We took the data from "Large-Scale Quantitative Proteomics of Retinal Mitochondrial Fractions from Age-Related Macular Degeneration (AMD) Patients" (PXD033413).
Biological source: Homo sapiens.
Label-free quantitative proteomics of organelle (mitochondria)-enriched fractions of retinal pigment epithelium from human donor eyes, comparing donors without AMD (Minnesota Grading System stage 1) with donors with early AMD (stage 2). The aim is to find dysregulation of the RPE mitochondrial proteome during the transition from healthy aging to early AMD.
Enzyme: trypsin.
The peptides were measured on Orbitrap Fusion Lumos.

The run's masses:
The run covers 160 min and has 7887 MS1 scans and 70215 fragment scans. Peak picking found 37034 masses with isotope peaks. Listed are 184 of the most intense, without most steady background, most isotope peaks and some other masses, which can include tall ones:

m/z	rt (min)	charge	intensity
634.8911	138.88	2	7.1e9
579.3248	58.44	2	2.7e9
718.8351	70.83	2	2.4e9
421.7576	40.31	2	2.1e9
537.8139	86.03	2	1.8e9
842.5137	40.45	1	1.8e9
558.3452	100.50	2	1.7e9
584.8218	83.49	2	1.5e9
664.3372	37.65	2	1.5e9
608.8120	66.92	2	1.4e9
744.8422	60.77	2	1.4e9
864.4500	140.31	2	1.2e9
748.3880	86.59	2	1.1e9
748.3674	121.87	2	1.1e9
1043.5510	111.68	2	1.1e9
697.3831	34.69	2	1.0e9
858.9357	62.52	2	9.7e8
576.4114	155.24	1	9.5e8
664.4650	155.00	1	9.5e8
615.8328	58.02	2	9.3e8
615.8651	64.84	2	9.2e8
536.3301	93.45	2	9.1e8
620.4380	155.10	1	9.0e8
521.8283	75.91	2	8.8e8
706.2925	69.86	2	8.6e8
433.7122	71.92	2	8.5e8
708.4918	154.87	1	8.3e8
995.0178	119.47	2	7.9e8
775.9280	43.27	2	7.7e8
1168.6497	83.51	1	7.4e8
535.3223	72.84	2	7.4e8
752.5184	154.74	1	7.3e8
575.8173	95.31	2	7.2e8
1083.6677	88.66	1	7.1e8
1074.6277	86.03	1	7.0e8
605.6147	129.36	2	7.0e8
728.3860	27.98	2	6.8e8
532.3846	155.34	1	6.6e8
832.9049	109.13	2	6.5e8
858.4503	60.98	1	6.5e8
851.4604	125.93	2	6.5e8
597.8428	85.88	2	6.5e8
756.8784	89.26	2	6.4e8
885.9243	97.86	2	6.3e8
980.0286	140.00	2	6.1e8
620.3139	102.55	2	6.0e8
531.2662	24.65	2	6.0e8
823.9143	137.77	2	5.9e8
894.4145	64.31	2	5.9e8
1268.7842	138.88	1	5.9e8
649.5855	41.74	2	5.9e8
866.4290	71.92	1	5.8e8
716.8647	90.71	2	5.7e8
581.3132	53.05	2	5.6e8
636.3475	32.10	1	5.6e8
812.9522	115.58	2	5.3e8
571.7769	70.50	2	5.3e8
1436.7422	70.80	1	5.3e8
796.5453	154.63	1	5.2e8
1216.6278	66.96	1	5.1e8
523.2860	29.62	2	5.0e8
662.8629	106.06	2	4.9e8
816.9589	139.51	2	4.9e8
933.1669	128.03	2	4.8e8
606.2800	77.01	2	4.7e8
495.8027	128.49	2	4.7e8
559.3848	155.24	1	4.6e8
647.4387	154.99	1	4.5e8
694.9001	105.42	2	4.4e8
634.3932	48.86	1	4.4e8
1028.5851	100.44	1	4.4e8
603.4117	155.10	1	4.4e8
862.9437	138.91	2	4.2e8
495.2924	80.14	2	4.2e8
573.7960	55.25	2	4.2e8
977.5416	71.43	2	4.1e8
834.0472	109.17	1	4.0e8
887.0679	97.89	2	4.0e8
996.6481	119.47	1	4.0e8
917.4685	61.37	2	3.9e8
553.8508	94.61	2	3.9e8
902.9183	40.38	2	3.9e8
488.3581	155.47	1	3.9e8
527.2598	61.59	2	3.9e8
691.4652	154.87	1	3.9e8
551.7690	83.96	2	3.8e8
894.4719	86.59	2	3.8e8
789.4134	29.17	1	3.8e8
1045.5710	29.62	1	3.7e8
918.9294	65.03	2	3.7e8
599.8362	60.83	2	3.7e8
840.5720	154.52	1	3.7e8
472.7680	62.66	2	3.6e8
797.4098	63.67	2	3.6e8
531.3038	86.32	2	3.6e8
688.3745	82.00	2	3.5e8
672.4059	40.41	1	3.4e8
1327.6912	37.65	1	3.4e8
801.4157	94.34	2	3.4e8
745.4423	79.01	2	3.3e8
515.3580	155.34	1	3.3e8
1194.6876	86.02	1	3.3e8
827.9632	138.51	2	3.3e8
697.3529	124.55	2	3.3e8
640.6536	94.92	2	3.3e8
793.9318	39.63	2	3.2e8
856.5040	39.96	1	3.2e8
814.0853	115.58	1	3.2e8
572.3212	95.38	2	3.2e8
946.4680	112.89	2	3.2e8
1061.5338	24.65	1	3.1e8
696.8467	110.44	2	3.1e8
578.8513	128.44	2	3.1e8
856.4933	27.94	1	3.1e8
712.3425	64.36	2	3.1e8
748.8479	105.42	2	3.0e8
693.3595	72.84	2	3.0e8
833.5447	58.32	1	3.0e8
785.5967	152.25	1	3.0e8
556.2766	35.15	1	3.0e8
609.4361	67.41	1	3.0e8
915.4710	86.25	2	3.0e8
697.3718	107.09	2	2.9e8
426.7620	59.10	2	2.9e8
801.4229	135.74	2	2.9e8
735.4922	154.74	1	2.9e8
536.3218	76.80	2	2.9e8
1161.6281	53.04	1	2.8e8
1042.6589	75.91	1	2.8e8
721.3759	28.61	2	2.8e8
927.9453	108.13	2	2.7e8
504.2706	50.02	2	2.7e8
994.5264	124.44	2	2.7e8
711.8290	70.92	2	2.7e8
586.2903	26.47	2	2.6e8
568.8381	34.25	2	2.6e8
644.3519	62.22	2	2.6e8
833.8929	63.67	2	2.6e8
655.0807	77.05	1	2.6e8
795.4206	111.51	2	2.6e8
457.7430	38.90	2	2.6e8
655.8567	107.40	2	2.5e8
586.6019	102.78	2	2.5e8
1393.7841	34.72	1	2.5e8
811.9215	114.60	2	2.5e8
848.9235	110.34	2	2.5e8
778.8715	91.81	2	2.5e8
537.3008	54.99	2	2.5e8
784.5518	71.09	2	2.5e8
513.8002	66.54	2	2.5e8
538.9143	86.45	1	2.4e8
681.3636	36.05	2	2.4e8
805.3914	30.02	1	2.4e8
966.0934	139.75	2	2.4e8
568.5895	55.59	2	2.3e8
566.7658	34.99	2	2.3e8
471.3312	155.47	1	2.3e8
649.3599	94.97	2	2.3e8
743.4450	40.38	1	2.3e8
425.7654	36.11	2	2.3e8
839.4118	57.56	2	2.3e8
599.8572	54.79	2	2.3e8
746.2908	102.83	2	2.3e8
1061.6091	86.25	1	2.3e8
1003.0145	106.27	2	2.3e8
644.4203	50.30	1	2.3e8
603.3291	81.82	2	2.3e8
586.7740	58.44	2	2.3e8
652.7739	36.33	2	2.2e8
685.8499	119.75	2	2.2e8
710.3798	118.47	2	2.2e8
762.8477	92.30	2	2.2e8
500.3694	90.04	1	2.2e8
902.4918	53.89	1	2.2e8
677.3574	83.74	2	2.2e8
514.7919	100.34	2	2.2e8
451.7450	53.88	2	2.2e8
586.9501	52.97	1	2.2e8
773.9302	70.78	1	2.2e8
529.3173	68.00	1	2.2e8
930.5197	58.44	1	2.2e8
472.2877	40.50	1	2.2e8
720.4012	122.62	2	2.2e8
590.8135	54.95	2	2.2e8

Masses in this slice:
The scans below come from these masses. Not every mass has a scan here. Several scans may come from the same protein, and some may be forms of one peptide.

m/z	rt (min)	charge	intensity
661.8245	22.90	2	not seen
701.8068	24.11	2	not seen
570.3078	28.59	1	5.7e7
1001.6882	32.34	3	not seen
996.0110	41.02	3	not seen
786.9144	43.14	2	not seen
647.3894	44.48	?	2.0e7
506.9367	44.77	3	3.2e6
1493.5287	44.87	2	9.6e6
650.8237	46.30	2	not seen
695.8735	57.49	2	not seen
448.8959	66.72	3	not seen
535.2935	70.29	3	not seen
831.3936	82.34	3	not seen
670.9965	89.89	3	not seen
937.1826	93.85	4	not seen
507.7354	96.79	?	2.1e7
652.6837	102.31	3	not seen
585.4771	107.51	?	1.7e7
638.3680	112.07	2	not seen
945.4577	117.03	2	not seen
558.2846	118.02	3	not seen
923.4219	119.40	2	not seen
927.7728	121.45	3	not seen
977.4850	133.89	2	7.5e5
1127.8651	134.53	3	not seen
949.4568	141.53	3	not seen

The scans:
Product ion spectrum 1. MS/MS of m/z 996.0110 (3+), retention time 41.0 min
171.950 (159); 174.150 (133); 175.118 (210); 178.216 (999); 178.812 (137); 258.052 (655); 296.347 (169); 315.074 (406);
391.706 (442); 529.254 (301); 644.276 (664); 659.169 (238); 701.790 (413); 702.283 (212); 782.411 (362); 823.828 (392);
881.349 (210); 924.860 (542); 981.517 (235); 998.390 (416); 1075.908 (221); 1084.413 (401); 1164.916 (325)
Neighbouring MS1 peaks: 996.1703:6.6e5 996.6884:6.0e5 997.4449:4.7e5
Identified fragments: 175.12: y1+ +R; 529.25: y4+ +PPC(cam); 782.41: y6+ +PR; 391.71: y6++; 644.28: y10++; 701.79: y11++ +D; 823.83: y13++ +ED; 881.35: y14++ +D; 924.86: y15++ +S; 998.39: y16++ +F; 1084.41: y18++ +GD; 258.05: b2+ +C(cam)N(-nh3); 315.07: b3+ +G; 659.17: b6+ +DND; 1075.91: y18-NH3++
Suggested sequence: C(cam)N(-nh3)GDNDC(cam)GDFSDEDDC(cam)ESEPRPPC(cam)R
How sure: 65%
Other candidates: C(cam)NGDN(-nh3)DC(cam)GDFSDEDDC(cam)ESEPRPPC(cam)R (5%)
The doubt is over which residue is modified.
Protein: Complement component C9 (C9, P02748), if the peptide is right

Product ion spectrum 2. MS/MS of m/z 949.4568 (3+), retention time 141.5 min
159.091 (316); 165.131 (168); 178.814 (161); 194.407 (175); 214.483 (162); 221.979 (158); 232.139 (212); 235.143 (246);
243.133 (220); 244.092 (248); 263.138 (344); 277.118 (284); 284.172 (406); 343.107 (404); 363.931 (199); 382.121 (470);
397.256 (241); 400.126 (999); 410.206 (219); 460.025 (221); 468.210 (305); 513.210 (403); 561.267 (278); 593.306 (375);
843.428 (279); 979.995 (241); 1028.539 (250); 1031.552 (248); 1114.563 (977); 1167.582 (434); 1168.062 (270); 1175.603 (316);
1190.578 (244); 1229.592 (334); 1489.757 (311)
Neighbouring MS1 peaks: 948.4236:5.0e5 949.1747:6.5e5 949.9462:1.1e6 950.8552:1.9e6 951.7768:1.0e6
Identified fragments: 284.17: y2+ +HK; 397.26: y3+ +L; 1028.54: y9+; 843.43: y14++; 980.00: y17++ +GSE; 1167.58: y20++ +FEV; 343.11: b3+ +(fo)-C(cam)GP; 400.13: b4+ +G; 513.21: b5+ +L; 382.12: b4-H2O+
Suggested sequence: (fo)-C(cam)GPGLFEVGSEPFYHLFDGQALLHK
How sure: 40%
Protein: Retinoid isomerohydrolase (RPE65, Q16518), if the peptide is right

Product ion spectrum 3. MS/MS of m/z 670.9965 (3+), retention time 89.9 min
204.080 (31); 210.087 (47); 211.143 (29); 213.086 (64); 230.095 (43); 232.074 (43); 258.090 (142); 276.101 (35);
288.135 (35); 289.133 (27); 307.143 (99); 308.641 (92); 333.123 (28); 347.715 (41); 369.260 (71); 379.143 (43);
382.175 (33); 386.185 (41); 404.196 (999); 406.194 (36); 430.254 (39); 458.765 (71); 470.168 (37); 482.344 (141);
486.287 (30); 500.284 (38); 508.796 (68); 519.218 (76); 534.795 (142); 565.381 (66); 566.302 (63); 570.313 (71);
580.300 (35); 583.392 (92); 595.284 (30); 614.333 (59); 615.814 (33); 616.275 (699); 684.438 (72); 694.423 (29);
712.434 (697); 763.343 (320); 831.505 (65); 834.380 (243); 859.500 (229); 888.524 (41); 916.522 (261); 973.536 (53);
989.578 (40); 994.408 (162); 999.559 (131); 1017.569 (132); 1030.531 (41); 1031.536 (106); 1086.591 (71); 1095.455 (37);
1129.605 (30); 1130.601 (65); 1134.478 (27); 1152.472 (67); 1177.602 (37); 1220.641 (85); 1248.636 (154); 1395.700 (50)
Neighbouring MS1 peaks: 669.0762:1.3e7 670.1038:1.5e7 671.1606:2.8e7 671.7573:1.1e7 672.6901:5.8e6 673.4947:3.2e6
Identified fragments: 307.14: y2+ +C(cam)K; 404.20: y3+ +P; 519.22: y4+ +D; 616.28: y5+ +P; 308.64: y5++; 763.34: y6+ +F; 382.18: y6++; 834.38: y7+ +A; 994.41: y8+ +C(cam); 1095.46: y9+ +T; 1152.47: y10+ +G; 369.26: b3+ +RIV; 482.34: b4+ +I; 583.39: b5+ +T; 712.43: b6+ +E; 859.50: b7+ +F; 430.25: b7++; 916.52: b8+ +G; 458.77: b8++; 1017.57: b9+ +T; 1177.60: b10+ +C(cam); 1248.64: b11+ +A; 1395.70: b12+ +F; 289.13: y2-H2O+; 386.19: y3-H2O+; 1134.48: y10-H2O+; 565.38: b5-H2O+; 694.42: b6-H2O+; 347.72: b6-H2O++; 999.56: b9-H2O+; 500.28: b9-H2O++; 580.30: b10-H2O++; 615.81: b11-H2O++; 684.44: a6+; 831.51: a7+; 888.52: a8+; 989.58: a9+; 1220.64: a11+; 204.08: internal-C(cam)A-CO; 213.09: internal-PD; 230.10: internal-PC(cam)-CO; 232.07: internal-C(cam)A; 258.09: internal-PC(cam); 333.12: internal-TC(cam)A; 379.14: internal-C(cam)AF; 470.17: internal-PDPC(cam)
Suggested sequence: RIVITEFGTC(cam)AFPDPC(cam)K
How sure: 99%
Protein: Retinoid isomerohydrolase (RPE65, Q16518)

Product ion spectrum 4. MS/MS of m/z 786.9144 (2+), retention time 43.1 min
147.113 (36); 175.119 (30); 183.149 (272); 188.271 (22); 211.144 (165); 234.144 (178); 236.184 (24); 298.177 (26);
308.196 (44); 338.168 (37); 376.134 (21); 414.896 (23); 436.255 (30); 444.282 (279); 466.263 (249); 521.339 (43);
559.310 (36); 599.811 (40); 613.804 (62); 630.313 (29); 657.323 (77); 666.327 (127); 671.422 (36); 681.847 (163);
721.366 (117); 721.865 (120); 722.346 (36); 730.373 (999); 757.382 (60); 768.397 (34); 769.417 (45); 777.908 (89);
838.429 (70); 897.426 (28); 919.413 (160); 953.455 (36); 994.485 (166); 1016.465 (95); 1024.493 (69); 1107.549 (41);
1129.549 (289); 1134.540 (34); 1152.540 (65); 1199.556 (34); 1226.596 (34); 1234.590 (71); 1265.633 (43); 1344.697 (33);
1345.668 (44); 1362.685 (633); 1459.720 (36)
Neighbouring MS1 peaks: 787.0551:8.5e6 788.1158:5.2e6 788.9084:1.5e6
Identified fragments: 147.11: y1+ +K; 234.14: y2+ +S; 444.28: y4+ +PI; 559.31: y5+ +D; 838.43: y7+ +KE(na); 953.46: y8+ +D; 1024.49: y9+ +A; 1152.54: y10+ +Q; 1265.63: y11+ +L; 1362.69: y12+ +P; 681.85: y12++; 730.37: y13++ +P; 211.14: b2+ +IP; 308.20: b3+ +P; 1129.55: b10+; 1226.60: b11+ +P; 613.80: b11++; 1134.54: y10-H2O+; 1345.67: y12-NH3+; 721.37: y13-H2O++; 721.87: y13-NH3++; 183.15: a2+; 777.91: p-H2O++; 298.18: internal-PIS; 436.26: internal-PPLQ
Suggested sequence: IPPLQADKEDPISK, carrying a sodium ion in place of a proton (+21.982 Da) at an undetermined site
How sure: 90%
Protein: Retinoid isomerohydrolase (RPE65, Q16518)

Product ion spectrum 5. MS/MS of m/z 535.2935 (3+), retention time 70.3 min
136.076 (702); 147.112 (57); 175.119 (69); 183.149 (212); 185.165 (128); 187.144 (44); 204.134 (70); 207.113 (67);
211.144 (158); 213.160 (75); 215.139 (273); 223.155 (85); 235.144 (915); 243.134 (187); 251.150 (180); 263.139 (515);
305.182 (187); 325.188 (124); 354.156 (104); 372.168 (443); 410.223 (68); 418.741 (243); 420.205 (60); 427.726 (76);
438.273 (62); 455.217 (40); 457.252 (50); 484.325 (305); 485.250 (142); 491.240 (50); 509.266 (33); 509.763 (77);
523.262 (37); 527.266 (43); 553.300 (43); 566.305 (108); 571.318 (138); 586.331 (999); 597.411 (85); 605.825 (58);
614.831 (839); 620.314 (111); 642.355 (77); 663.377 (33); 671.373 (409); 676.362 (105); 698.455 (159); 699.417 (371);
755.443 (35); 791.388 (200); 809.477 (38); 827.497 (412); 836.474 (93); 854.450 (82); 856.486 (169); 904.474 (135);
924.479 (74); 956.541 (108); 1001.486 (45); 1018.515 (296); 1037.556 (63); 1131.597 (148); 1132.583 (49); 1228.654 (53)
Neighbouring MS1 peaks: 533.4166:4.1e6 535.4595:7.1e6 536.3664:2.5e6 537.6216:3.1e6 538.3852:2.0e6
Identified fragments: 147.11: y1+ +K; 204.13: y2+ +G; 305.18: y3+ +T; 420.21: y4+ +D; 491.24: y5+ +A; 676.36: y6+ +K(cam); 791.39: y7+ +D; 904.47: y8+ +I; 1018.52: y9+ +N; 509.76: y9++; 1131.60: y10+ +L; 566.31: y10++; 1228.65: y11+ +P; 614.83: y11++; 410.22: y11+++; 671.37: y12++ +L; 263.14: b2+ +YV; 1001.49: y9-NH3+; 605.83: y11-H2O++; 235.14: a2+; 183.15: internal-LP-CO; 185.17: internal-VL-CO; 211.14: internal-LP; 213.16: internal-VL; 325.19: internal-PLN; 438.27: internal-LPLN; 553.30: internal-PLNID; 136.08: immonium Y
Suggested sequence: YVLPLNIDK(cam)ADTGK
How sure: 90%
Protein: Retinoid isomerohydrolase (RPE65, Q16518)

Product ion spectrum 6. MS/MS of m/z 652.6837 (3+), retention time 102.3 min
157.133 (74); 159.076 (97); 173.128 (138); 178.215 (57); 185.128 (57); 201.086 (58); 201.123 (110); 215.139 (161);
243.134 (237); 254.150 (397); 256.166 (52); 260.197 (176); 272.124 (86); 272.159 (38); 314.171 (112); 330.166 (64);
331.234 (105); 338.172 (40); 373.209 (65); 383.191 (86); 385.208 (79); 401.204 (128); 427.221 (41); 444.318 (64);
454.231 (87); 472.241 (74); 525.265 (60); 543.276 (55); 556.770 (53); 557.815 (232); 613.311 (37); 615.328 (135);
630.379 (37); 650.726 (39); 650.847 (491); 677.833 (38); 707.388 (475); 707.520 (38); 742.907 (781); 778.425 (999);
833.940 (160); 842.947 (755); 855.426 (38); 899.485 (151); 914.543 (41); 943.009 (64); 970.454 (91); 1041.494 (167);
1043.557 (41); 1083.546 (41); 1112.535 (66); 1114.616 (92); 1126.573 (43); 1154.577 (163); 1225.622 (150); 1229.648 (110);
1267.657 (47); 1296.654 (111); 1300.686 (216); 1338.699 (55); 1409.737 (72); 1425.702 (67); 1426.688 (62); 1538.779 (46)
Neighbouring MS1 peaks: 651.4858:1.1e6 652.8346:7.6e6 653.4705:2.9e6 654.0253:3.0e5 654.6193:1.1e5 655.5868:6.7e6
Identified fragments: 260.20: y2+ +IK; 331.23: y3+ +A; 444.32: y4+ +L; 630.38: y6+ +GE; 914.54: y8+ +QR; 1114.62: y10+ +AE; 557.82: y10++; 1229.65: y11+ +D; 615.33: y11++; 1300.69: y12+ +A; 650.85: y12++; 707.39: y13++ +I; 742.91: y14++ +A; 778.43: y15++ +A; 842.95: y16++ +E; 899.49: y17++ +L; 943.01: y18++ +S; 159.08: b2+ +AS; 272.16: b3+ +L; 401.20: b4+ +E; 472.24: b5+ +A; 543.28: b6+ +A; 833.94: y16-H2O++; 254.15: b3-H2O+; 383.19: b4-H2O+; 454.23: b5-H2O+; 525.27: b6-H2O+; 373.21: a4+; 157.13: internal-AI-CO; 173.13: internal-SL-CO; 185.13: internal-AI; 201.09: internal-EA; 201.12: internal-SL; 215.14: internal-LE-CO; 243.13: internal-LE; 256.17: internal-AAI; 272.12: internal-EAA; 314.17: internal-LEA; 330.17: internal-SLE; 385.21: internal-LEAA
Suggested sequence: ASLEAAIADAEQRGELAIK
How sure: 99%
Protein: Keratin, type II cytoskeletal 8 (KRT8, P05787) (or a close relative)

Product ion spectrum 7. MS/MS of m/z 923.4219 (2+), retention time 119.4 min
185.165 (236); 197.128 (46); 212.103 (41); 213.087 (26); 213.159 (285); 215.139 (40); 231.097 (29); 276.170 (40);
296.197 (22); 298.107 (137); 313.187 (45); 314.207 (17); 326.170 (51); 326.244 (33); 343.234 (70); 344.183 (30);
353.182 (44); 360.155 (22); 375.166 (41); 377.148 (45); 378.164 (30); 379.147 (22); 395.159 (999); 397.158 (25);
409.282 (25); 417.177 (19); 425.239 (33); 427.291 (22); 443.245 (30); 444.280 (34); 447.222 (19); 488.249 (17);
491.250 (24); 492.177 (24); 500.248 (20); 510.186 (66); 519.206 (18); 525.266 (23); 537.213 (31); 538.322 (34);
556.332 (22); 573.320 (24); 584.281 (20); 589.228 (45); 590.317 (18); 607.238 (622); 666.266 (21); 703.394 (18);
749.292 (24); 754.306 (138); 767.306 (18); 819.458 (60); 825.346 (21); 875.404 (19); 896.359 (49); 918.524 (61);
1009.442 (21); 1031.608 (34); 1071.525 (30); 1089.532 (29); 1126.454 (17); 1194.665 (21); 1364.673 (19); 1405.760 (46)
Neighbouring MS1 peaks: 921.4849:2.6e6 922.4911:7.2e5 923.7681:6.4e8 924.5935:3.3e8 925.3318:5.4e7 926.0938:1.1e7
Identified fragments: no assignments
Suggested sequence: unassigned

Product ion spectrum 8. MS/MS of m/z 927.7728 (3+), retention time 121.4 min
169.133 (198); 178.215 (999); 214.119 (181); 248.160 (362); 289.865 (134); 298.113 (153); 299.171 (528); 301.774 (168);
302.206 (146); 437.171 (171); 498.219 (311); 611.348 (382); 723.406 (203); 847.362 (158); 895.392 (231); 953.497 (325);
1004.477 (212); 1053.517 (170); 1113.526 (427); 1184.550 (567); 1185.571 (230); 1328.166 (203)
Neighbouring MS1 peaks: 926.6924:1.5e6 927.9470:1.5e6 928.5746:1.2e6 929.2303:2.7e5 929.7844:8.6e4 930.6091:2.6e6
Identified fragments: 248.16: y2+ +TK; 723.41: y6+; 953.50: y8+ +TE; 1113.53: y9+ +C(cam); 1184.55: y10+ +A; 299.17: b3+ +NAL; 611.35: b6+ +VNV; 214.12: internal-VN; 498.22: internal-PVGED
Suggested sequence: NALVNVYPVGEDYYAC(cam)TETNFITK
How sure: 90%
Protein: Retinoid isomerohydrolase (RPE65, Q16518)

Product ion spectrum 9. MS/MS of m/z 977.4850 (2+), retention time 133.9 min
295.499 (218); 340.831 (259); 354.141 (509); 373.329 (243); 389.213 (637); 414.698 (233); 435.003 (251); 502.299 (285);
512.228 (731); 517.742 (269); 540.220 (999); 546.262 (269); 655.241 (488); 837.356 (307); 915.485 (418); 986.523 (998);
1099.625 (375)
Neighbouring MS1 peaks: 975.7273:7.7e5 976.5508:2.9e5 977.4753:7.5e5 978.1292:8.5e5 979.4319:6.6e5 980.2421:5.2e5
Identified fragments: 389.21: y3+ +NQK; 502.30: y4+ +I; 915.49: y8+; 986.52: y9+ +A; 1099.63: y10+ +I; 354.14: b3+ +(pyro)-QQN; 540.22: b4+ +W; 655.24: b5+ +D; 837.36: b7-H2O+; 512.23: a4+
Suggested sequence: (pyro)-QQNWDSLIAGDQLINQK
How sure: 99%
Protein: Synaptojanin-1 (SYNJ1, O43426)

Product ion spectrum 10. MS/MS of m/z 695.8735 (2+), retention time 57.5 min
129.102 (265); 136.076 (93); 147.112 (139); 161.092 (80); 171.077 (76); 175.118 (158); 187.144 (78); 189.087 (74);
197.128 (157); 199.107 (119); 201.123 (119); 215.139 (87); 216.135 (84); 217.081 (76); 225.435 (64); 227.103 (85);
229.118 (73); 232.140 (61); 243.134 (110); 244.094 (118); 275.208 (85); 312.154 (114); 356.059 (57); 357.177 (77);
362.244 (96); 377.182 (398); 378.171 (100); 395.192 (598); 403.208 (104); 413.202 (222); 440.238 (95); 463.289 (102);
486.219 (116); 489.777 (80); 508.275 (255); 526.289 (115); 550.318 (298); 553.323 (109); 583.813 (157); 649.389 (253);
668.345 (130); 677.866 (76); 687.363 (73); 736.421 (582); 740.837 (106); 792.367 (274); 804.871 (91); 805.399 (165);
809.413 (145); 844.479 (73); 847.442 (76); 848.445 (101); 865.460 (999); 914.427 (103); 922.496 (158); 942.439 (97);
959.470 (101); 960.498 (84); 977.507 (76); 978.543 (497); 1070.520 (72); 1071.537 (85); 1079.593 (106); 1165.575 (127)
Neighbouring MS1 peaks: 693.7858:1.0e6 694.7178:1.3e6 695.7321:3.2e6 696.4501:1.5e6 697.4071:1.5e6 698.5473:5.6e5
Identified fragments: 147.11: y1+ +K; 275.21: y2+ +K; 362.24: y3+ +S; 463.29: y4+ +T; 550.32: y5+ +S; 649.39: y6+ +V; 736.42: y7+ +S; 865.46: y8+ +E; 978.54: y9+ +L; 489.78: y9++; 1079.59: y10+ +T; 583.81: y11++ +S; 312.15: b3+ +(pyro)-QIS; 413.20: b4+ +T; 526.29: b5+ +L; 129.10: y1-H2O+; 847.44: y8-H2O+; 848.45: y8-NH3+; 395.19: b4-H2O+; 508.28: b5-H2O+; 197.13: a2+; 687.36: p-NH3++; 161.09: internal-ST-CO; 171.08: internal-ST-H2O; 187.14: internal-TL-CO; 189.09: internal-ST; 201.12: internal-IS; 215.14: internal-TL; 216.14: internal-SK; 217.08: internal-ES; 243.13: internal-LE
Suggested sequence: (pyro)-QISTLESVSTSKK
How sure: 99%
Protein: E3 UFM1-protein ligase 1 (UFL1, O94874)

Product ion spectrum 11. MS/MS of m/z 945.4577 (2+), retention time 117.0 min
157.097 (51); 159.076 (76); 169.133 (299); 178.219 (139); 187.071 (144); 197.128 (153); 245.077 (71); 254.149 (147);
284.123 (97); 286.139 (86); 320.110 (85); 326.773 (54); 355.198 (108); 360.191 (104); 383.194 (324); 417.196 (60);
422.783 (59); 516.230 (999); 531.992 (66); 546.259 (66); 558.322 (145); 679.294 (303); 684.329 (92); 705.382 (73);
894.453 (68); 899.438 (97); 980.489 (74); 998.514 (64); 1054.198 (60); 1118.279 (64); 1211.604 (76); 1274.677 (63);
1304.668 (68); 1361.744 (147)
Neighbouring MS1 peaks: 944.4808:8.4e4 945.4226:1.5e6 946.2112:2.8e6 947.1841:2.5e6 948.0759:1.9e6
Identified fragments: 320.11: y3+ +GED; 516.23: y5+ +PV; 679.29: y6+ +Y; 157.10: b2+ +GV; 286.14: b3+ +E; 899.44: b9+; 998.51: b10+ +V; 245.08: y2-H2O+; 980.49: b10-H2O+; 159.08: internal-GE-CO; 169.13: internal-PV-CO; 187.07: internal-GE; 197.13: internal-PV; 254.15: internal-PVG; 360.19: internal-VYP; 383.19: internal-PVGE
Suggested sequence: GVEVTDNALVNVYPVGED
How sure: 90%
Protein: Retinoid isomerohydrolase (RPE65, Q16518)

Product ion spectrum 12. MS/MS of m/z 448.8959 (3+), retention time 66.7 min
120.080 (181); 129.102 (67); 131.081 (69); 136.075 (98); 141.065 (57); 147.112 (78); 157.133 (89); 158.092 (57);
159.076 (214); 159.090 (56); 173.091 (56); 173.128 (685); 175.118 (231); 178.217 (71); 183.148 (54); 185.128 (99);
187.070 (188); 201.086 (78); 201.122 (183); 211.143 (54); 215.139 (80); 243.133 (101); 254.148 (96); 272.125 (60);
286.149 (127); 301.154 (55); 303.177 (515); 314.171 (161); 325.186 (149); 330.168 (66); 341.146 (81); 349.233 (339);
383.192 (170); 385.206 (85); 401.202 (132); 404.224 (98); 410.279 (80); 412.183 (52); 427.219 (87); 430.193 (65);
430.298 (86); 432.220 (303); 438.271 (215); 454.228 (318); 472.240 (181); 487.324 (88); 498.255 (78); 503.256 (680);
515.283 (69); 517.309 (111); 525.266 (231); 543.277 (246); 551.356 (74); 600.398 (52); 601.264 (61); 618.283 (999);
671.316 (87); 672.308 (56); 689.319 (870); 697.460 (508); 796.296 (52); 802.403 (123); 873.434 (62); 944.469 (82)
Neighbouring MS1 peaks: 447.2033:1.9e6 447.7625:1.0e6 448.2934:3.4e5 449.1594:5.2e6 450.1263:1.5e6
Compared with scan 6, this peptide measures about 611.36 Da lighter. The peaks in common include scan 6's b2+, b4+, b5+ and b6+. Shifted by that mass: that scan's y8+ to 303.18 (y2+ here), y10+ to 503.26 (y4+ here), y11+ to 618.28 (y5+ here), y12+ to 689.32 (y6+ here).
Identified fragments: 175.12: y1+ +R; 303.18: y2+ +Q; 432.22: y3+ +E; 503.26: y4+ +A; 618.28: y5+ +D; 689.32: y6+ +A; 802.40: y7+ +I; 873.43: y8+ +A; 944.47: y9+ +A; 159.08: b2+ +AS; 401.20: b4+ +LE; 472.24: b5+ +A; 543.28: b6+ +A; 158.09: y1-NH3+; 286.15: y2-NH3+; 141.07: b2-H2O+; 254.15: b3-H2O+; 383.19: b4-H2O+; 454.23: b5-H2O+; 525.27: b6-H2O+; 131.08: a2+; 515.28: a6+; 157.13: internal-AI-CO; 173.09: internal-EA-CO; 173.13: internal-SL-CO; 185.13: internal-AI; 187.07: internal-AD; 201.09: internal-EA; 201.12: internal-SL; 215.14: internal-LE-CO; 243.13: internal-LE; 272.13: internal-EAA; 314.17: internal-LEA; 330.17: internal-SLE; 385.21: internal-LEAA
Suggested sequence: ASLEAAIADAEQR
How sure: 99%
Protein: Keratin, type II cytoskeletal 8 (KRT8, P05787) (or a close relative)

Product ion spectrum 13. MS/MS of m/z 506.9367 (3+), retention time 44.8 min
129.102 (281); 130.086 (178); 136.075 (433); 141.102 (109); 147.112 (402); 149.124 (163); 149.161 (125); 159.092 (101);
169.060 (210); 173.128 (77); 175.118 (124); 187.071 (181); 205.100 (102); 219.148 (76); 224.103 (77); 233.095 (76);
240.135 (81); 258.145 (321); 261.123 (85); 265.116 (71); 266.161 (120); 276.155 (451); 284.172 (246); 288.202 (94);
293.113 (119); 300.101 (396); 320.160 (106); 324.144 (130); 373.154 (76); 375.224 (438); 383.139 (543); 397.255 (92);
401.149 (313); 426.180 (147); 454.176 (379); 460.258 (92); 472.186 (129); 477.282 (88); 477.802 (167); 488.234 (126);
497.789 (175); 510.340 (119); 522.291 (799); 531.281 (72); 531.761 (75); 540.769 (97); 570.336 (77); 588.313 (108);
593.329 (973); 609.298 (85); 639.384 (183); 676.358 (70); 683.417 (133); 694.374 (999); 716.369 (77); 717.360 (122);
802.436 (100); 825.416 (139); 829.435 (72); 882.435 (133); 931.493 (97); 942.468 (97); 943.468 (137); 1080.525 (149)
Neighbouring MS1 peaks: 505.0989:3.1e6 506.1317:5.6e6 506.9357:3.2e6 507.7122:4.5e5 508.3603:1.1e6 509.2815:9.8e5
Identified fragments: 147.11: y1+ +K; 284.17: y2+ +H; 397.26: y3+ +I; 510.34: y4+ +L; 639.38: y5+ +E; 802.44: y6+ +Y; 931.49: y7+ +E; 460.26: b4+; 588.31: b5+ +Q; 717.36: b6+ +E; 129.10: y1-H2O+; 130.09: y1-NH3+; 266.16: y2-H2O+; 136.08: immonium Y
Suggested sequence: KMSIQEYELIHK
How sure: 98%
Protein: Phosducin (PDC, P20941)
Probable second peptide in the scan: EGMTAFVEK/2 at m/z 506.24, with 187.07: b2+; 276.16: y2+; 375.22: y3+; 522.29: y4+; 593.33: y5+; 694.37: y6+; 825.42: y7+; 882.44: y8+

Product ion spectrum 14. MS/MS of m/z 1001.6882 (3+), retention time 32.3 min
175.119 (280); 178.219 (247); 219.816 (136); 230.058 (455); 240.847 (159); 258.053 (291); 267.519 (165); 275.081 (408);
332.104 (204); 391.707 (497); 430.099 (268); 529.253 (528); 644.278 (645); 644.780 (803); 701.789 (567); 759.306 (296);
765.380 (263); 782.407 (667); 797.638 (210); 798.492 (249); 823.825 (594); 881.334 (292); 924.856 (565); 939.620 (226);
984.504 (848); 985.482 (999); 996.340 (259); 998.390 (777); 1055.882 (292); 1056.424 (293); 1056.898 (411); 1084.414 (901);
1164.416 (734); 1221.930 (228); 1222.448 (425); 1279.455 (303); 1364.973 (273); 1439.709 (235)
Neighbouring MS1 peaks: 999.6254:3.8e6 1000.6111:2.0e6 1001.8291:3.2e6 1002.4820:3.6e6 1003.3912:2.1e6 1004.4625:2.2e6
Identified fragments: 175.12: y1+ +R; 529.25: y4+ +PPC(cam); 782.41: y6+ +PR; 391.71: y6++; 644.28: y10++; 701.79: y11++ +D; 759.31: y12++ +D; 823.83: y13++ +E; 881.33: y14++ +D; 924.86: y15++ +S; 998.39: y16++ +F; 1084.41: y18++ +GD; 1164.42: y19++ +C(cam); 1221.93: y20++ +D; 1364.97: y23++ +GDN; 275.08: b2+ +C(cam)N; 332.10: b3+ +G; 765.38: y6-NH3+; 258.05: b2-NH3+; 430.10: b4-NH3+; 644.78: y10++ isotope
Suggested sequence: C(cam)NGDNDC(cam)GDFSDEDDC(cam)ESEPRPPC(cam)R
How sure: 99%
Protein: Complement component C9 (C9, P02748)

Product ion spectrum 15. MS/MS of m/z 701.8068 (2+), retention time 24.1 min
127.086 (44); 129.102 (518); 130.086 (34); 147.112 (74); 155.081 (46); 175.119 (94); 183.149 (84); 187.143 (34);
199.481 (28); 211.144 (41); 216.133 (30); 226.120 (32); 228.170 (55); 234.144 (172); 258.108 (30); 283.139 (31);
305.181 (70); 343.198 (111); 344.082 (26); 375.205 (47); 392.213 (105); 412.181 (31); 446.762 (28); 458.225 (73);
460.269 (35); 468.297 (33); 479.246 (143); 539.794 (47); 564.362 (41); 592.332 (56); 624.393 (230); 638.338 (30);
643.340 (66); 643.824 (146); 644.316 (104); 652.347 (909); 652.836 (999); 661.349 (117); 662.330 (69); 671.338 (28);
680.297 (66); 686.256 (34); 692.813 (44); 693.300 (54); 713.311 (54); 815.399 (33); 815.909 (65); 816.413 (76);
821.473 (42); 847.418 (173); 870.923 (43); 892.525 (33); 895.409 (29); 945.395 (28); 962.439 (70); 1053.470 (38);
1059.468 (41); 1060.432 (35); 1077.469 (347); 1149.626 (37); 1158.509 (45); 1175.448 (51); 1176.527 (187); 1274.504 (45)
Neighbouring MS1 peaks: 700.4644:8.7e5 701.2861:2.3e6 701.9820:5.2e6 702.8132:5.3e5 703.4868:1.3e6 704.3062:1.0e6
Identified fragments: 147.11: y1+ +K; 234.14: y2+ +S; 305.18: y3+ +A; 392.21: y4+ +S; 479.25: y5+ +S; 592.33: y6+ +L; 945.40: y9+ +GS(ph)E; 1060.43: y10+ +D; 1175.45: y11+ +D; 1274.50: y12+ +V; 228.17: b2+ +KV; 343.20: b3+ +D; 458.23: b4+ +D; 129.10: y1-H2O+; 130.09: y1-NH3+; 216.13: y2-H2O+; 847.42: y9-H3PO4+; 962.44: y10-H3PO4+; 1077.47: y11-H3PO4+; 1176.53: y12-H3PO4+; 211.14: b2-NH3+; 713.31: b7-H3PO4+; 692.81: p-H2O++; 693.30: p-NH3++
Suggested sequence: KVDDGS(ph)ELSSASK
How sure: 95%
Protein: Medium-wave-sensitive opsin 2 (OPN1MW2, P0DN77) (or a close relative)

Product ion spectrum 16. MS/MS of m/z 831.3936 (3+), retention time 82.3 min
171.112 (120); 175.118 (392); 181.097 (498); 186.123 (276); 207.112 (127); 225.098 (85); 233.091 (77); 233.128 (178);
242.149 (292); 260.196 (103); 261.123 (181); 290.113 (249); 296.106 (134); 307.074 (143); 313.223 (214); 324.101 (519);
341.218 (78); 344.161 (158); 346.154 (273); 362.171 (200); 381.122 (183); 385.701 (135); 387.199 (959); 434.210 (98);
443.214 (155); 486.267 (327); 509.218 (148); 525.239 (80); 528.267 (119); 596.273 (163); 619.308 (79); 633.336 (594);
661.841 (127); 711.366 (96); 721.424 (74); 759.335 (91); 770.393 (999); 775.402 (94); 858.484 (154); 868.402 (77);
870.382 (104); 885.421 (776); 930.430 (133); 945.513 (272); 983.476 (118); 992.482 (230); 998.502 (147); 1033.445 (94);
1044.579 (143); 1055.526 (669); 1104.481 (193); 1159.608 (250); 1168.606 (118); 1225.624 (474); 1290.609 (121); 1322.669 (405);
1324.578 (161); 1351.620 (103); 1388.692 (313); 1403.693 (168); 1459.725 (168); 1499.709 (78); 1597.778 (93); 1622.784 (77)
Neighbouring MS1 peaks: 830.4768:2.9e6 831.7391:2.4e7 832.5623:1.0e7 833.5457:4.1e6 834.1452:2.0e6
Identified fragments: 175.12: y1+ +R; 387.20: y3+ +PD; 486.27: y4+ +V; 633.34: y5+ +F; 770.39: y6+ +H; 385.70: y6++; 885.42: y7+ +N(deam); 443.21: y7++; 998.50: y8+ +L; 1055.53: y9+ +G; 528.27: y9++; 1168.61: y10+ +L; 1225.62: y11+ +G; 1388.69: y12+ +Y; 1459.73: y13+ +A; 1622.78: y14+ +Y; 992.48: y17++ +PYT; 324.10: b2+ +YC(cam); 381.12: b3+ +G; 509.22: b4+ +K; 870.38: b7+ +PYT; 1033.45: b8+ +Y; 1104.48: b9+ +A; 930.43: b16++; 868.40: y7-NH3+; 434.21: y7-H2O++; 983.48: y17-H2O++; 296.11: a2+; 171.11: internal-GL; 186.12: internal-GK; 233.13: internal-PY-CO; 261.12: internal-PY; 341.22: internal-GLGL; 344.16: internal-PYT-H2O; 346.15: internal-C(cam)GK; 362.17: internal-PYT; 596.27: internal-PYTYA; 759.34: internal-PYTYAY
Suggested sequence: YC(cam)GKPYTYAYGLGLN(deam)HFVPDR
How sure: 99%
Protein: Retinoid isomerohydrolase (RPE65, Q16518)

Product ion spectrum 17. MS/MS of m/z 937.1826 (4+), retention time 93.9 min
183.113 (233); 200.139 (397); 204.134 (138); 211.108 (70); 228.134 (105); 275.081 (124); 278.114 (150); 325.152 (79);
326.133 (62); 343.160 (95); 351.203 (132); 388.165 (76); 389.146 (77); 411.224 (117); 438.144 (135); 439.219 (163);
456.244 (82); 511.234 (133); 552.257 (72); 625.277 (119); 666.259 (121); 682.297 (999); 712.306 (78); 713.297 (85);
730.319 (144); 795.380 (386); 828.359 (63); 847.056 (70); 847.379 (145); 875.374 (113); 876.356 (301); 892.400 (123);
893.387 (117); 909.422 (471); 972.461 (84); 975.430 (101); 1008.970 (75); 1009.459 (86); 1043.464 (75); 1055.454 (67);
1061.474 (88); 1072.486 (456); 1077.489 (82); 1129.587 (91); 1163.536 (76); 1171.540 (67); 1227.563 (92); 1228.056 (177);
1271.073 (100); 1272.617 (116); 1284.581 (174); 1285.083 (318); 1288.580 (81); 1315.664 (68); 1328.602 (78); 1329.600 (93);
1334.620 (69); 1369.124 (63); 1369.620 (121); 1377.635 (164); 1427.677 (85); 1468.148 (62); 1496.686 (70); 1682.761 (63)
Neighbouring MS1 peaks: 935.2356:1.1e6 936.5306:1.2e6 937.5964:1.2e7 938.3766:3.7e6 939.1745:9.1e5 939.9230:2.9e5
Identified fragments: 204.13: y2+ +GK; 351.20: y3+ +F; 511.23: y4+ +C(cam); 625.28: y5+ +N; 682.30: y6+ +G; 795.38: y7+ +I; 909.42: y8+ +N; 1072.49: y9+ +Y; 1008.97: y18++; 1077.49: y19++ +H; 1163.54: y21++ +TA; 1227.56: y23++ +GA; 1284.58: y24++ +N; 1377.64: y26++ +SV; 228.13: b2+ +QV; 343.16: b3+ +D; 456.24: b4+ +L; 730.32: b6+ +C(cam)N; 893.39: b7+ +Y; 892.40: y8-NH3+; 1055.45: y9-NH3+; 1369.12: y26-NH3++; 211.11: b2-NH3+; 325.15: b3-H2O+; 326.13: b3-NH3+; 439.22: b4-NH3+; 712.31: b6-H2O+; 713.30: b6-NH3+; 875.37: b7-H2O+; 876.36: b7-NH3+; 975.43: b8-NH3+; 1061.47: b9-H2O+; 1328.60: b25-H2O++; 200.14: a2+; 275.08: internal-C(cam)N; 278.11: internal-NY; 388.17: internal-LC(cam)N; 389.15: internal-DLC(cam); 438.14: internal-C(cam)NY; 1228.06: y23++ isotope; 1285.08: y24++ isotope; 1369.62: y26-NH3++ isotope
Suggested sequence: QVDLC(cam)NYVSVNGATAHPHIEND(-h2o)GTVYNIGNC(cam)FGK
How sure: 50%
Other candidates: QVDLC(cam)NYVSVNGATAHPHIENDGT(-h2o)VYNIGNC(cam)FGK (25%); QVDLC(cam)NYVSVNGATAHPHIE(-h2o)NDGTVYNIGNC(cam)FGK (10%)
The doubt is over which residue is modified.
Protein: Retinoid isomerohydrolase (RPE65, Q16518)

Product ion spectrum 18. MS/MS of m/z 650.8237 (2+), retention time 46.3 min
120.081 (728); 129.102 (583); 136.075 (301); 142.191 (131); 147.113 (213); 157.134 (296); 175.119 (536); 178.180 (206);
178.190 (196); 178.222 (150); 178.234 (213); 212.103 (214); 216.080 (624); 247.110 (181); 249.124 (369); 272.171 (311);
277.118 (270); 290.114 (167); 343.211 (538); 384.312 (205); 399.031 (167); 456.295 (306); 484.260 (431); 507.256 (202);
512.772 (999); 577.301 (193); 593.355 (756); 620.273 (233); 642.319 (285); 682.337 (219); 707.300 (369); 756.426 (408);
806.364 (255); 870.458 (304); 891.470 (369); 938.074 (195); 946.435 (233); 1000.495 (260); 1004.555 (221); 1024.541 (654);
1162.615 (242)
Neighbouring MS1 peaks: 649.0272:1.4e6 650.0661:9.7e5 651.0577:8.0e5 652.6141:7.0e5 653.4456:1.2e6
Identified fragments: 175.12: y1+ +R; 272.17: y2+ +P; 343.21: y3+ +A; 456.30: y4+ +I; 593.36: y5+ +H; 756.43: y6+ +Y; 870.46: y7+ +N; 484.26: y8++ +P; 1024.54: y9+ +G; 512.77: y9++; 577.30: y10++ +E; 277.12: b2+ +FE; 249.12: a2+; 642.32: p-NH3++; 212.10: internal-PN; 120.08: immonium F; 136.08: immonium Y
Suggested sequence: FEGPNYHIAPR
How sure: 99%
Protein: Medium-wave-sensitive opsin 2 (OPN1MW2, P0DN77) (or a close relative)

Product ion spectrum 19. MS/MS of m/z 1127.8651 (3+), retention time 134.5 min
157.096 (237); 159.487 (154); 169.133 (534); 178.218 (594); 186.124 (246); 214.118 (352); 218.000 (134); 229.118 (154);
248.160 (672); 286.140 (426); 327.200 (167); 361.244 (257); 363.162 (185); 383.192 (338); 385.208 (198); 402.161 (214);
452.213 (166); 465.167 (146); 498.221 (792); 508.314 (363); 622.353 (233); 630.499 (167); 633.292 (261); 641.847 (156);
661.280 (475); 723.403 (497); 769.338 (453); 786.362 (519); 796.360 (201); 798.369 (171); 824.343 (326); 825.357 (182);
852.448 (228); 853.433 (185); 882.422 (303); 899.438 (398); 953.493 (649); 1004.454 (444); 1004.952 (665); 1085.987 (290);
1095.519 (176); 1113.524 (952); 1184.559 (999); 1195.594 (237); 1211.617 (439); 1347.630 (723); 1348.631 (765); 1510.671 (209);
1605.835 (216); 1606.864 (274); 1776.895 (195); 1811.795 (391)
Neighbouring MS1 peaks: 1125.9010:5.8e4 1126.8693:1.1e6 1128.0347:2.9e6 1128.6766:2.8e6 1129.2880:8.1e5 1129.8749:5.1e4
Relative to scan 8, this peptide measures about 600.28 Da heavier. The peaks in common include that scan's y2+, y6+, y8+, y9+ and y10+. Moved by the same mass: that scan's b3+ to 899.44 (b9+ here), b6+ to 1211.62 (b12+ here).
Identified fragments: 248.16: y2+ +TK; 361.24: y3+ +I; 508.31: y4+ +F; 622.35: y5+ +N; 723.40: y6+ +T; 852.45: y7+ +E; 953.49: y8+ +T; 1113.52: y9+ +C(cam); 1184.56: y10+ +A; 1347.63: y11+ +Y; 1510.67: y12+ +Y; 1811.80: y15+ +GED; 1004.45: y17++ +PV; 1085.99: y18++ +Y; 157.10: b2+ +GV; 286.14: b3+ +E; 385.21: b4+ +V; 786.36: b8+; 899.44: b9+ +L; 1211.62: b12+ +VNV; 769.34: b8-NH3+; 882.42: b9-NH3+; 1095.52: b11-NH3+; 186.12: internal-VN-CO; 214.12: internal-VN; 229.12: internal-VE; 327.20: internal-LVN; 383.19: internal-PVGE; 402.16: internal-TDNA; 498.22: internal-PVGED; 661.28: internal-PVGEDY; 1004.95: y17++ isotope; 1348.63: y11+ isotope
Suggested sequence: GVEVTDNALVNVYPVGEDYYAC(cam)TETNFITK
How sure: 99%
Protein: Retinoid isomerohydrolase (RPE65, Q16518)

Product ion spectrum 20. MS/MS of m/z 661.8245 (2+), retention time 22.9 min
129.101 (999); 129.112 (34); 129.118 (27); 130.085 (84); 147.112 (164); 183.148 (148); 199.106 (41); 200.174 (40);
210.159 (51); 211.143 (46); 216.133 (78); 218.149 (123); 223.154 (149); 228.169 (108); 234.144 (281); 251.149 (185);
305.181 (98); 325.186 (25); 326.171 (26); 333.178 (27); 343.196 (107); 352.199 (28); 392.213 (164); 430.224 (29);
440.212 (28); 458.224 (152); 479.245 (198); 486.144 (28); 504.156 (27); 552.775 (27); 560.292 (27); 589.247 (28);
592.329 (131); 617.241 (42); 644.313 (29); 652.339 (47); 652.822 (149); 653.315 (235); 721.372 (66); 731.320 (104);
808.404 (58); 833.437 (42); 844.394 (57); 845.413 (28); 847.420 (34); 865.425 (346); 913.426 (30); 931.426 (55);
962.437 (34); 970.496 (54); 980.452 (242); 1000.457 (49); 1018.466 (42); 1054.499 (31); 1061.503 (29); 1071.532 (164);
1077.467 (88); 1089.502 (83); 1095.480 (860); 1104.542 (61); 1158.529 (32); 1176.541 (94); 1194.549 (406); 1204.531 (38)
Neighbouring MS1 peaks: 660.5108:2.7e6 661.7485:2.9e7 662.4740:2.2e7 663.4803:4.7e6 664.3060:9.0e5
Compared with scan 15, this peptide measures about 79.96 Da lighter. Recurring here: that scan's b3+, b4+, y1+, y2+, y3+, y4+, y5+ and y6+. Shifted by that mass: that scan's y9+ to 865.43, y10+ to 980.45, y11+ to 1095.48, y12+ to 1194.55.
Identified fragments: 147.11: y1+ +K; 234.14: y2+ +S; 305.18: y3+ +A; 392.21: y4+ +S; 479.25: y5+ +S; 592.33: y6+ +L; 721.37: y7+ +E; 808.40: y8+ +S; 865.43: y9+ +G; 980.45: y10+ +D; 1095.48: y11+ +D; 1194.55: y12+ +V; 228.17: b2+ +KV; 343.20: b3+ +D; 458.22: b4+ +D; 731.32: b7+ +GSE; 931.43: b9+ +LS; 1018.47: b10+ +S; 1089.50: b11+ +A; 1176.54: b12+ +S; 129.10: y1-H2O+; 130.09: y1-NH3+; 216.13: y2-H2O+; 847.42: y9-H2O+; 962.44: y10-H2O+; 1077.47: y11-H2O+; 210.16: b2-H2O+; 211.14: b2-NH3+; 325.19: b3-H2O+; 326.17: b3-NH3+; 440.21: b4-H2O+; 913.43: b9-H2O+; 1000.46: b10-H2O+; 1158.53: b12-H2O+; 200.17: a2+; 1061.50: a11+; 652.82: p-H2O++; 653.32: p-NH3++
Suggested sequence: KVDDGSELSSASK
How sure: 99%
Protein: Medium-wave-sensitive opsin 2 (OPN1MW2, P0DN77) (or a close relative)
Probable second peptide in the scan: HLTHAQSTLDAK/2 at m/z 661.35, with 218.15: y2+; 251.15: b2+; 333.18: y3+; 352.20: b3+; 560.29: b5+; 833.44: y8+; 970.50: y9+; 1104.54: b10+

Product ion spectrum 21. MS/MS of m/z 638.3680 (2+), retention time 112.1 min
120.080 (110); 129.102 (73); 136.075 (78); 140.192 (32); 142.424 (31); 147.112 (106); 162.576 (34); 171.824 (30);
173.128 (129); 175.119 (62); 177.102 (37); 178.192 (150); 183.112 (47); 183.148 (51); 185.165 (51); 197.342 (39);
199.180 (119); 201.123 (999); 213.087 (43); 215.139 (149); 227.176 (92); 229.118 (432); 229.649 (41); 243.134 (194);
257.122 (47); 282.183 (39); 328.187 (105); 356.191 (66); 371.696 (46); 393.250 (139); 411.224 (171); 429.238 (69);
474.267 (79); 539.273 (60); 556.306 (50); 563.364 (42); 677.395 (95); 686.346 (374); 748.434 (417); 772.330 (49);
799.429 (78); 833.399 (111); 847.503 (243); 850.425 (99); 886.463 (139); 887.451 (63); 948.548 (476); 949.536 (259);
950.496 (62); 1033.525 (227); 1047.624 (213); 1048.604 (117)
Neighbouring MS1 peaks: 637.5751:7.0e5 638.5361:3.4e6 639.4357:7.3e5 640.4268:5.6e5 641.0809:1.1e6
Identified fragments: 147.11: y1+ +K; 393.25: y3+ +FV; 677.40: y6+ +NAV; 748.43: y7+ +A; 847.50: y8+ +V; 948.55: y9+ +T; 1047.62: y10+ +V; 229.12: b2+ +DI; 328.19: b3+ +V; 429.24: b4+ +T; 129.10: y1-H2O+; 411.22: b4-H2O+; 201.12: a2+; 356.19: internal-VANA; 120.08: immonium F
Suggested sequence: DIVTVANAVFVK
How sure: 99%
Protein: Glia-derived nexin (SERPINE2, P07093)

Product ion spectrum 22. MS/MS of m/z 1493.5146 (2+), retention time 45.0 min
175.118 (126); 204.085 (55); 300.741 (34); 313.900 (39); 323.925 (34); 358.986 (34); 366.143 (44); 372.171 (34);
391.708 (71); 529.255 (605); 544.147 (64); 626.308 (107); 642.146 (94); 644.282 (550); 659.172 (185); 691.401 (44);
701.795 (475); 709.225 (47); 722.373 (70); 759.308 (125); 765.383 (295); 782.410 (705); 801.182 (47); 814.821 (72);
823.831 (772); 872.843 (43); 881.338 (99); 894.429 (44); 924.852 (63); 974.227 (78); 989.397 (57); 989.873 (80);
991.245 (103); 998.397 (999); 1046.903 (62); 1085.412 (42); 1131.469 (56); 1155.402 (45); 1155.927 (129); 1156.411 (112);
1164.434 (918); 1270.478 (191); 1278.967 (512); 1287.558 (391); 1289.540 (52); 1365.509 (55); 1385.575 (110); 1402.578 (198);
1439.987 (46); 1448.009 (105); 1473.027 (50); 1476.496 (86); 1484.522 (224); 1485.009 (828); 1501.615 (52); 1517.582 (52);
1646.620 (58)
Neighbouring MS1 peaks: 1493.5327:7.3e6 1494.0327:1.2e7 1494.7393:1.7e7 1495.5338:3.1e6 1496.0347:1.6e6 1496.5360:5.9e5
Against scan 14, the neutral mass is about 17.03 Da lighter. The peaks in common include that scan's y4+, y6+, y12++, y13++, y14++, y15++, y16++ and y19++.
Identified fragments: 175.12: y1+ +R; 529.26: y4+ +PPC(cam); 782.41: y6+ +PR; 1287.56: y10+; 1402.58: y11+ +D; 759.31: y12++ +D; 823.83: y13++ +E; 881.34: y14++ +D; 924.85: y15++ +S; 998.40: y16++ +F; 1164.43: y19++ +C(cam)GD; 1278.97: y21++ +ND; 544.15: b5+; 659.17: b6+ +D; 991.25: b9+ +C(cam)GD; 765.38: y6-NH3+; 894.43: y7-NH3+; 1385.58: y11-NH3+; 814.82: y13-H2O++; 872.84: y14-NH3++; 989.40: y16-H2O++; 989.87: y16-NH3++; 1046.90: y17-H2O++; 1155.93: y19-NH3++; 642.15: b6-NH3+; 801.18: b7-H2O+; 974.23: b9-NH3+; 1484.52: p-H2O++; 1485.01: p-NH3++
Suggested sequence: C(cam)N(-nh3)GDNDC(cam)GDFSDEDDC(cam)ESEPRPPC(cam)R
How sure: 70%
Protein: Complement component C9 (C9, P02748), if the peptide is right

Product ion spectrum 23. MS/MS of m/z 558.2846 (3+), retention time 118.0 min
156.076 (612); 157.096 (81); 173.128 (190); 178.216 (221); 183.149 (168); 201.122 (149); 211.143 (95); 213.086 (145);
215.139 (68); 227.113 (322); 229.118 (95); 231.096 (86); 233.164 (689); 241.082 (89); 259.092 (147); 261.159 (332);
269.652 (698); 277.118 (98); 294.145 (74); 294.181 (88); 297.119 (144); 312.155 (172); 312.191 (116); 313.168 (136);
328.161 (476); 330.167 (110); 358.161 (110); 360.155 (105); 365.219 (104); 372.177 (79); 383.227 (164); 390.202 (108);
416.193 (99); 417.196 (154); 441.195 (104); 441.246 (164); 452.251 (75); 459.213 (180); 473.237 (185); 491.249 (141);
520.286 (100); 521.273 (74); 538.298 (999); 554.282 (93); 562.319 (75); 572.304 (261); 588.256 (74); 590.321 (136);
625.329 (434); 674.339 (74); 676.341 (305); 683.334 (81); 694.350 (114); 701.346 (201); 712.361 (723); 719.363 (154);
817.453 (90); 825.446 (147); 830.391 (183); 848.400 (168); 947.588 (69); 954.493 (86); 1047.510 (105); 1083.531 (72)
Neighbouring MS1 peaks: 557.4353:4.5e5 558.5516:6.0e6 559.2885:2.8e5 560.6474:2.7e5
Identified fragments: 156.08: y1+ +H; 227.11: y2+ +A; 328.16: y3+ +T; 441.25: y4+ +L; 538.30: y5+ +P; 269.65: y5++; 625.33: y6+ +S; 313.17: y6++; 712.36: y7+ +S; 825.45: y8+ +L; 954.49: y9+ +E; 1083.53: y10+ +E; 261.16: b2+ +LF; 390.20: b3+ +E; 491.25: b4+ +T; 590.32: b5+ +V; 719.36: b6+ +E; 848.40: b7+ +E; 520.29: y5-H2O+; 694.35: y7-H2O+; 473.24: b4-H2O+; 572.30: b5-H2O+; 701.35: b6-H2O+; 830.39: b7-H2O+; 233.16: a2+; 562.32: a5+; 173.13: internal-TV-CO; 183.15: internal-PL-CO; 201.12: internal-TV; 211.14: internal-PL; 213.09: internal-ET-H2O; 215.14: internal-LT; 229.12: internal-VE; 231.10: internal-ET; 241.08: internal-EE-H2O; 259.09: internal-EE; 277.12: internal-FE; 294.18: internal-PLT-H2O; 312.16: internal-ETV-H2O; 312.19: internal-PLT; 330.17: internal-ETV; 358.16: internal-VEE; 372.18: internal-EEL; 383.23: internal-PLTA; 417.20: internal-ELSS
Suggested sequence: LFETVEELSSPLTAH
How sure: 99%
Protein: Retinoid isomerohydrolase (RPE65, Q16518)

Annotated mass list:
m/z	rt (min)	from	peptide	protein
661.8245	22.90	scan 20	KVDDGSELSSASK	OPN1MW2 (or a close relative)
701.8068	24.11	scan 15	KVDDGS(ph)ELSSASK	OPN1MW2 (or a close relative)
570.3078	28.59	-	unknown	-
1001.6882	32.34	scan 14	C(cam)NGDNDC(cam)GDFSDEDDC(cam)ESEPRPPC(cam)R	C9
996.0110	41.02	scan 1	C(cam)N(-nh3)GDNDC(cam)GDFSDEDDC(cam)ESEPRPPC(cam)R (uncertain)	C9, if the peptide is right
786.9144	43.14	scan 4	IPPLQADKEDPISK, carrying a sodium ion in place of a proton (+21.982 Da) at an undetermined site	RPE65
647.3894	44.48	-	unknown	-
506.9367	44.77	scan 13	KMSIQEYELIHK	PDC
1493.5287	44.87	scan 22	C(cam)N(-nh3)GDNDC(cam)GDFSDEDDC(cam)ESEPRPPC(cam)R (uncertain)	C9, if the peptide is right
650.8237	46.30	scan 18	FEGPNYHIAPR	OPN1MW2 (or a close relative)
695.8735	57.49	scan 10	(pyro)-QISTLESVSTSKK	UFL1
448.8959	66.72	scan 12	ASLEAAIADAEQR	KRT8 (or a close relative)
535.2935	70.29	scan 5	YVLPLNIDK(cam)ADTGK	RPE65
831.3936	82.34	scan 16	YC(cam)GKPYTYAYGLGLN(deam)HFVPDR	RPE65
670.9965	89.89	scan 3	RIVITEFGTC(cam)AFPDPC(cam)K	RPE65
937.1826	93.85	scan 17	QVDLC(cam)NYVSVNGATAHPHIEND(-h2o)GTVYNIGNC(cam)FGK (site uncertain)	RPE65
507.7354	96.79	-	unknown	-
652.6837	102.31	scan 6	ASLEAAIADAEQRGELAIK	KRT8 (or a close relative)
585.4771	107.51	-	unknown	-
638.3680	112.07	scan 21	DIVTVANAVFVK	SERPINE2
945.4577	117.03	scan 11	GVEVTDNALVNVYPVGED	RPE65
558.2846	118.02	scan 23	LFETVEELSSPLTAH	RPE65
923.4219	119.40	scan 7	unknown	-
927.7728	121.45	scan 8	NALVNVYPVGEDYYAC(cam)TETNFITK	RPE65
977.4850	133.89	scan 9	(pyro)-QQNWDSLIAGDQLINQK	SYNJ1
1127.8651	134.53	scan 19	GVEVTDNALVNVYPVGEDYYAC(cam)TETNFITK	RPE65
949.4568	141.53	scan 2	(fo)-C(cam)GPGLFEVGSEPFYHLFDGQALLHK (only a guess)	RPE65, if the peptide is right

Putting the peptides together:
- Scans 3, 4, 5, 8, 11, 16, 17, 19 and 23: 9 peptides of Retinoid isomerohydrolase (RPE65, Q16518). These scans cover residues 15-29, 97-113, 125-154, 165-198, 209-222, 368-381 and 426-446 of its 533 residues. Scan 2 may belong here too.
- Scans 6 and 12: 2 peptides of Keratin, type II cytoskeletal 8 (KRT8, P05787). These scans cover residues 329-347 of its 483 residues.
- Scans 15, 18 and 20: 2 peptides of Medium-wave-sensitive opsin 2 (OPN1MW2, P0DN77). These scans cover residues 40-50 and 340-352 of its 364 residues. Each could also come from a close relative.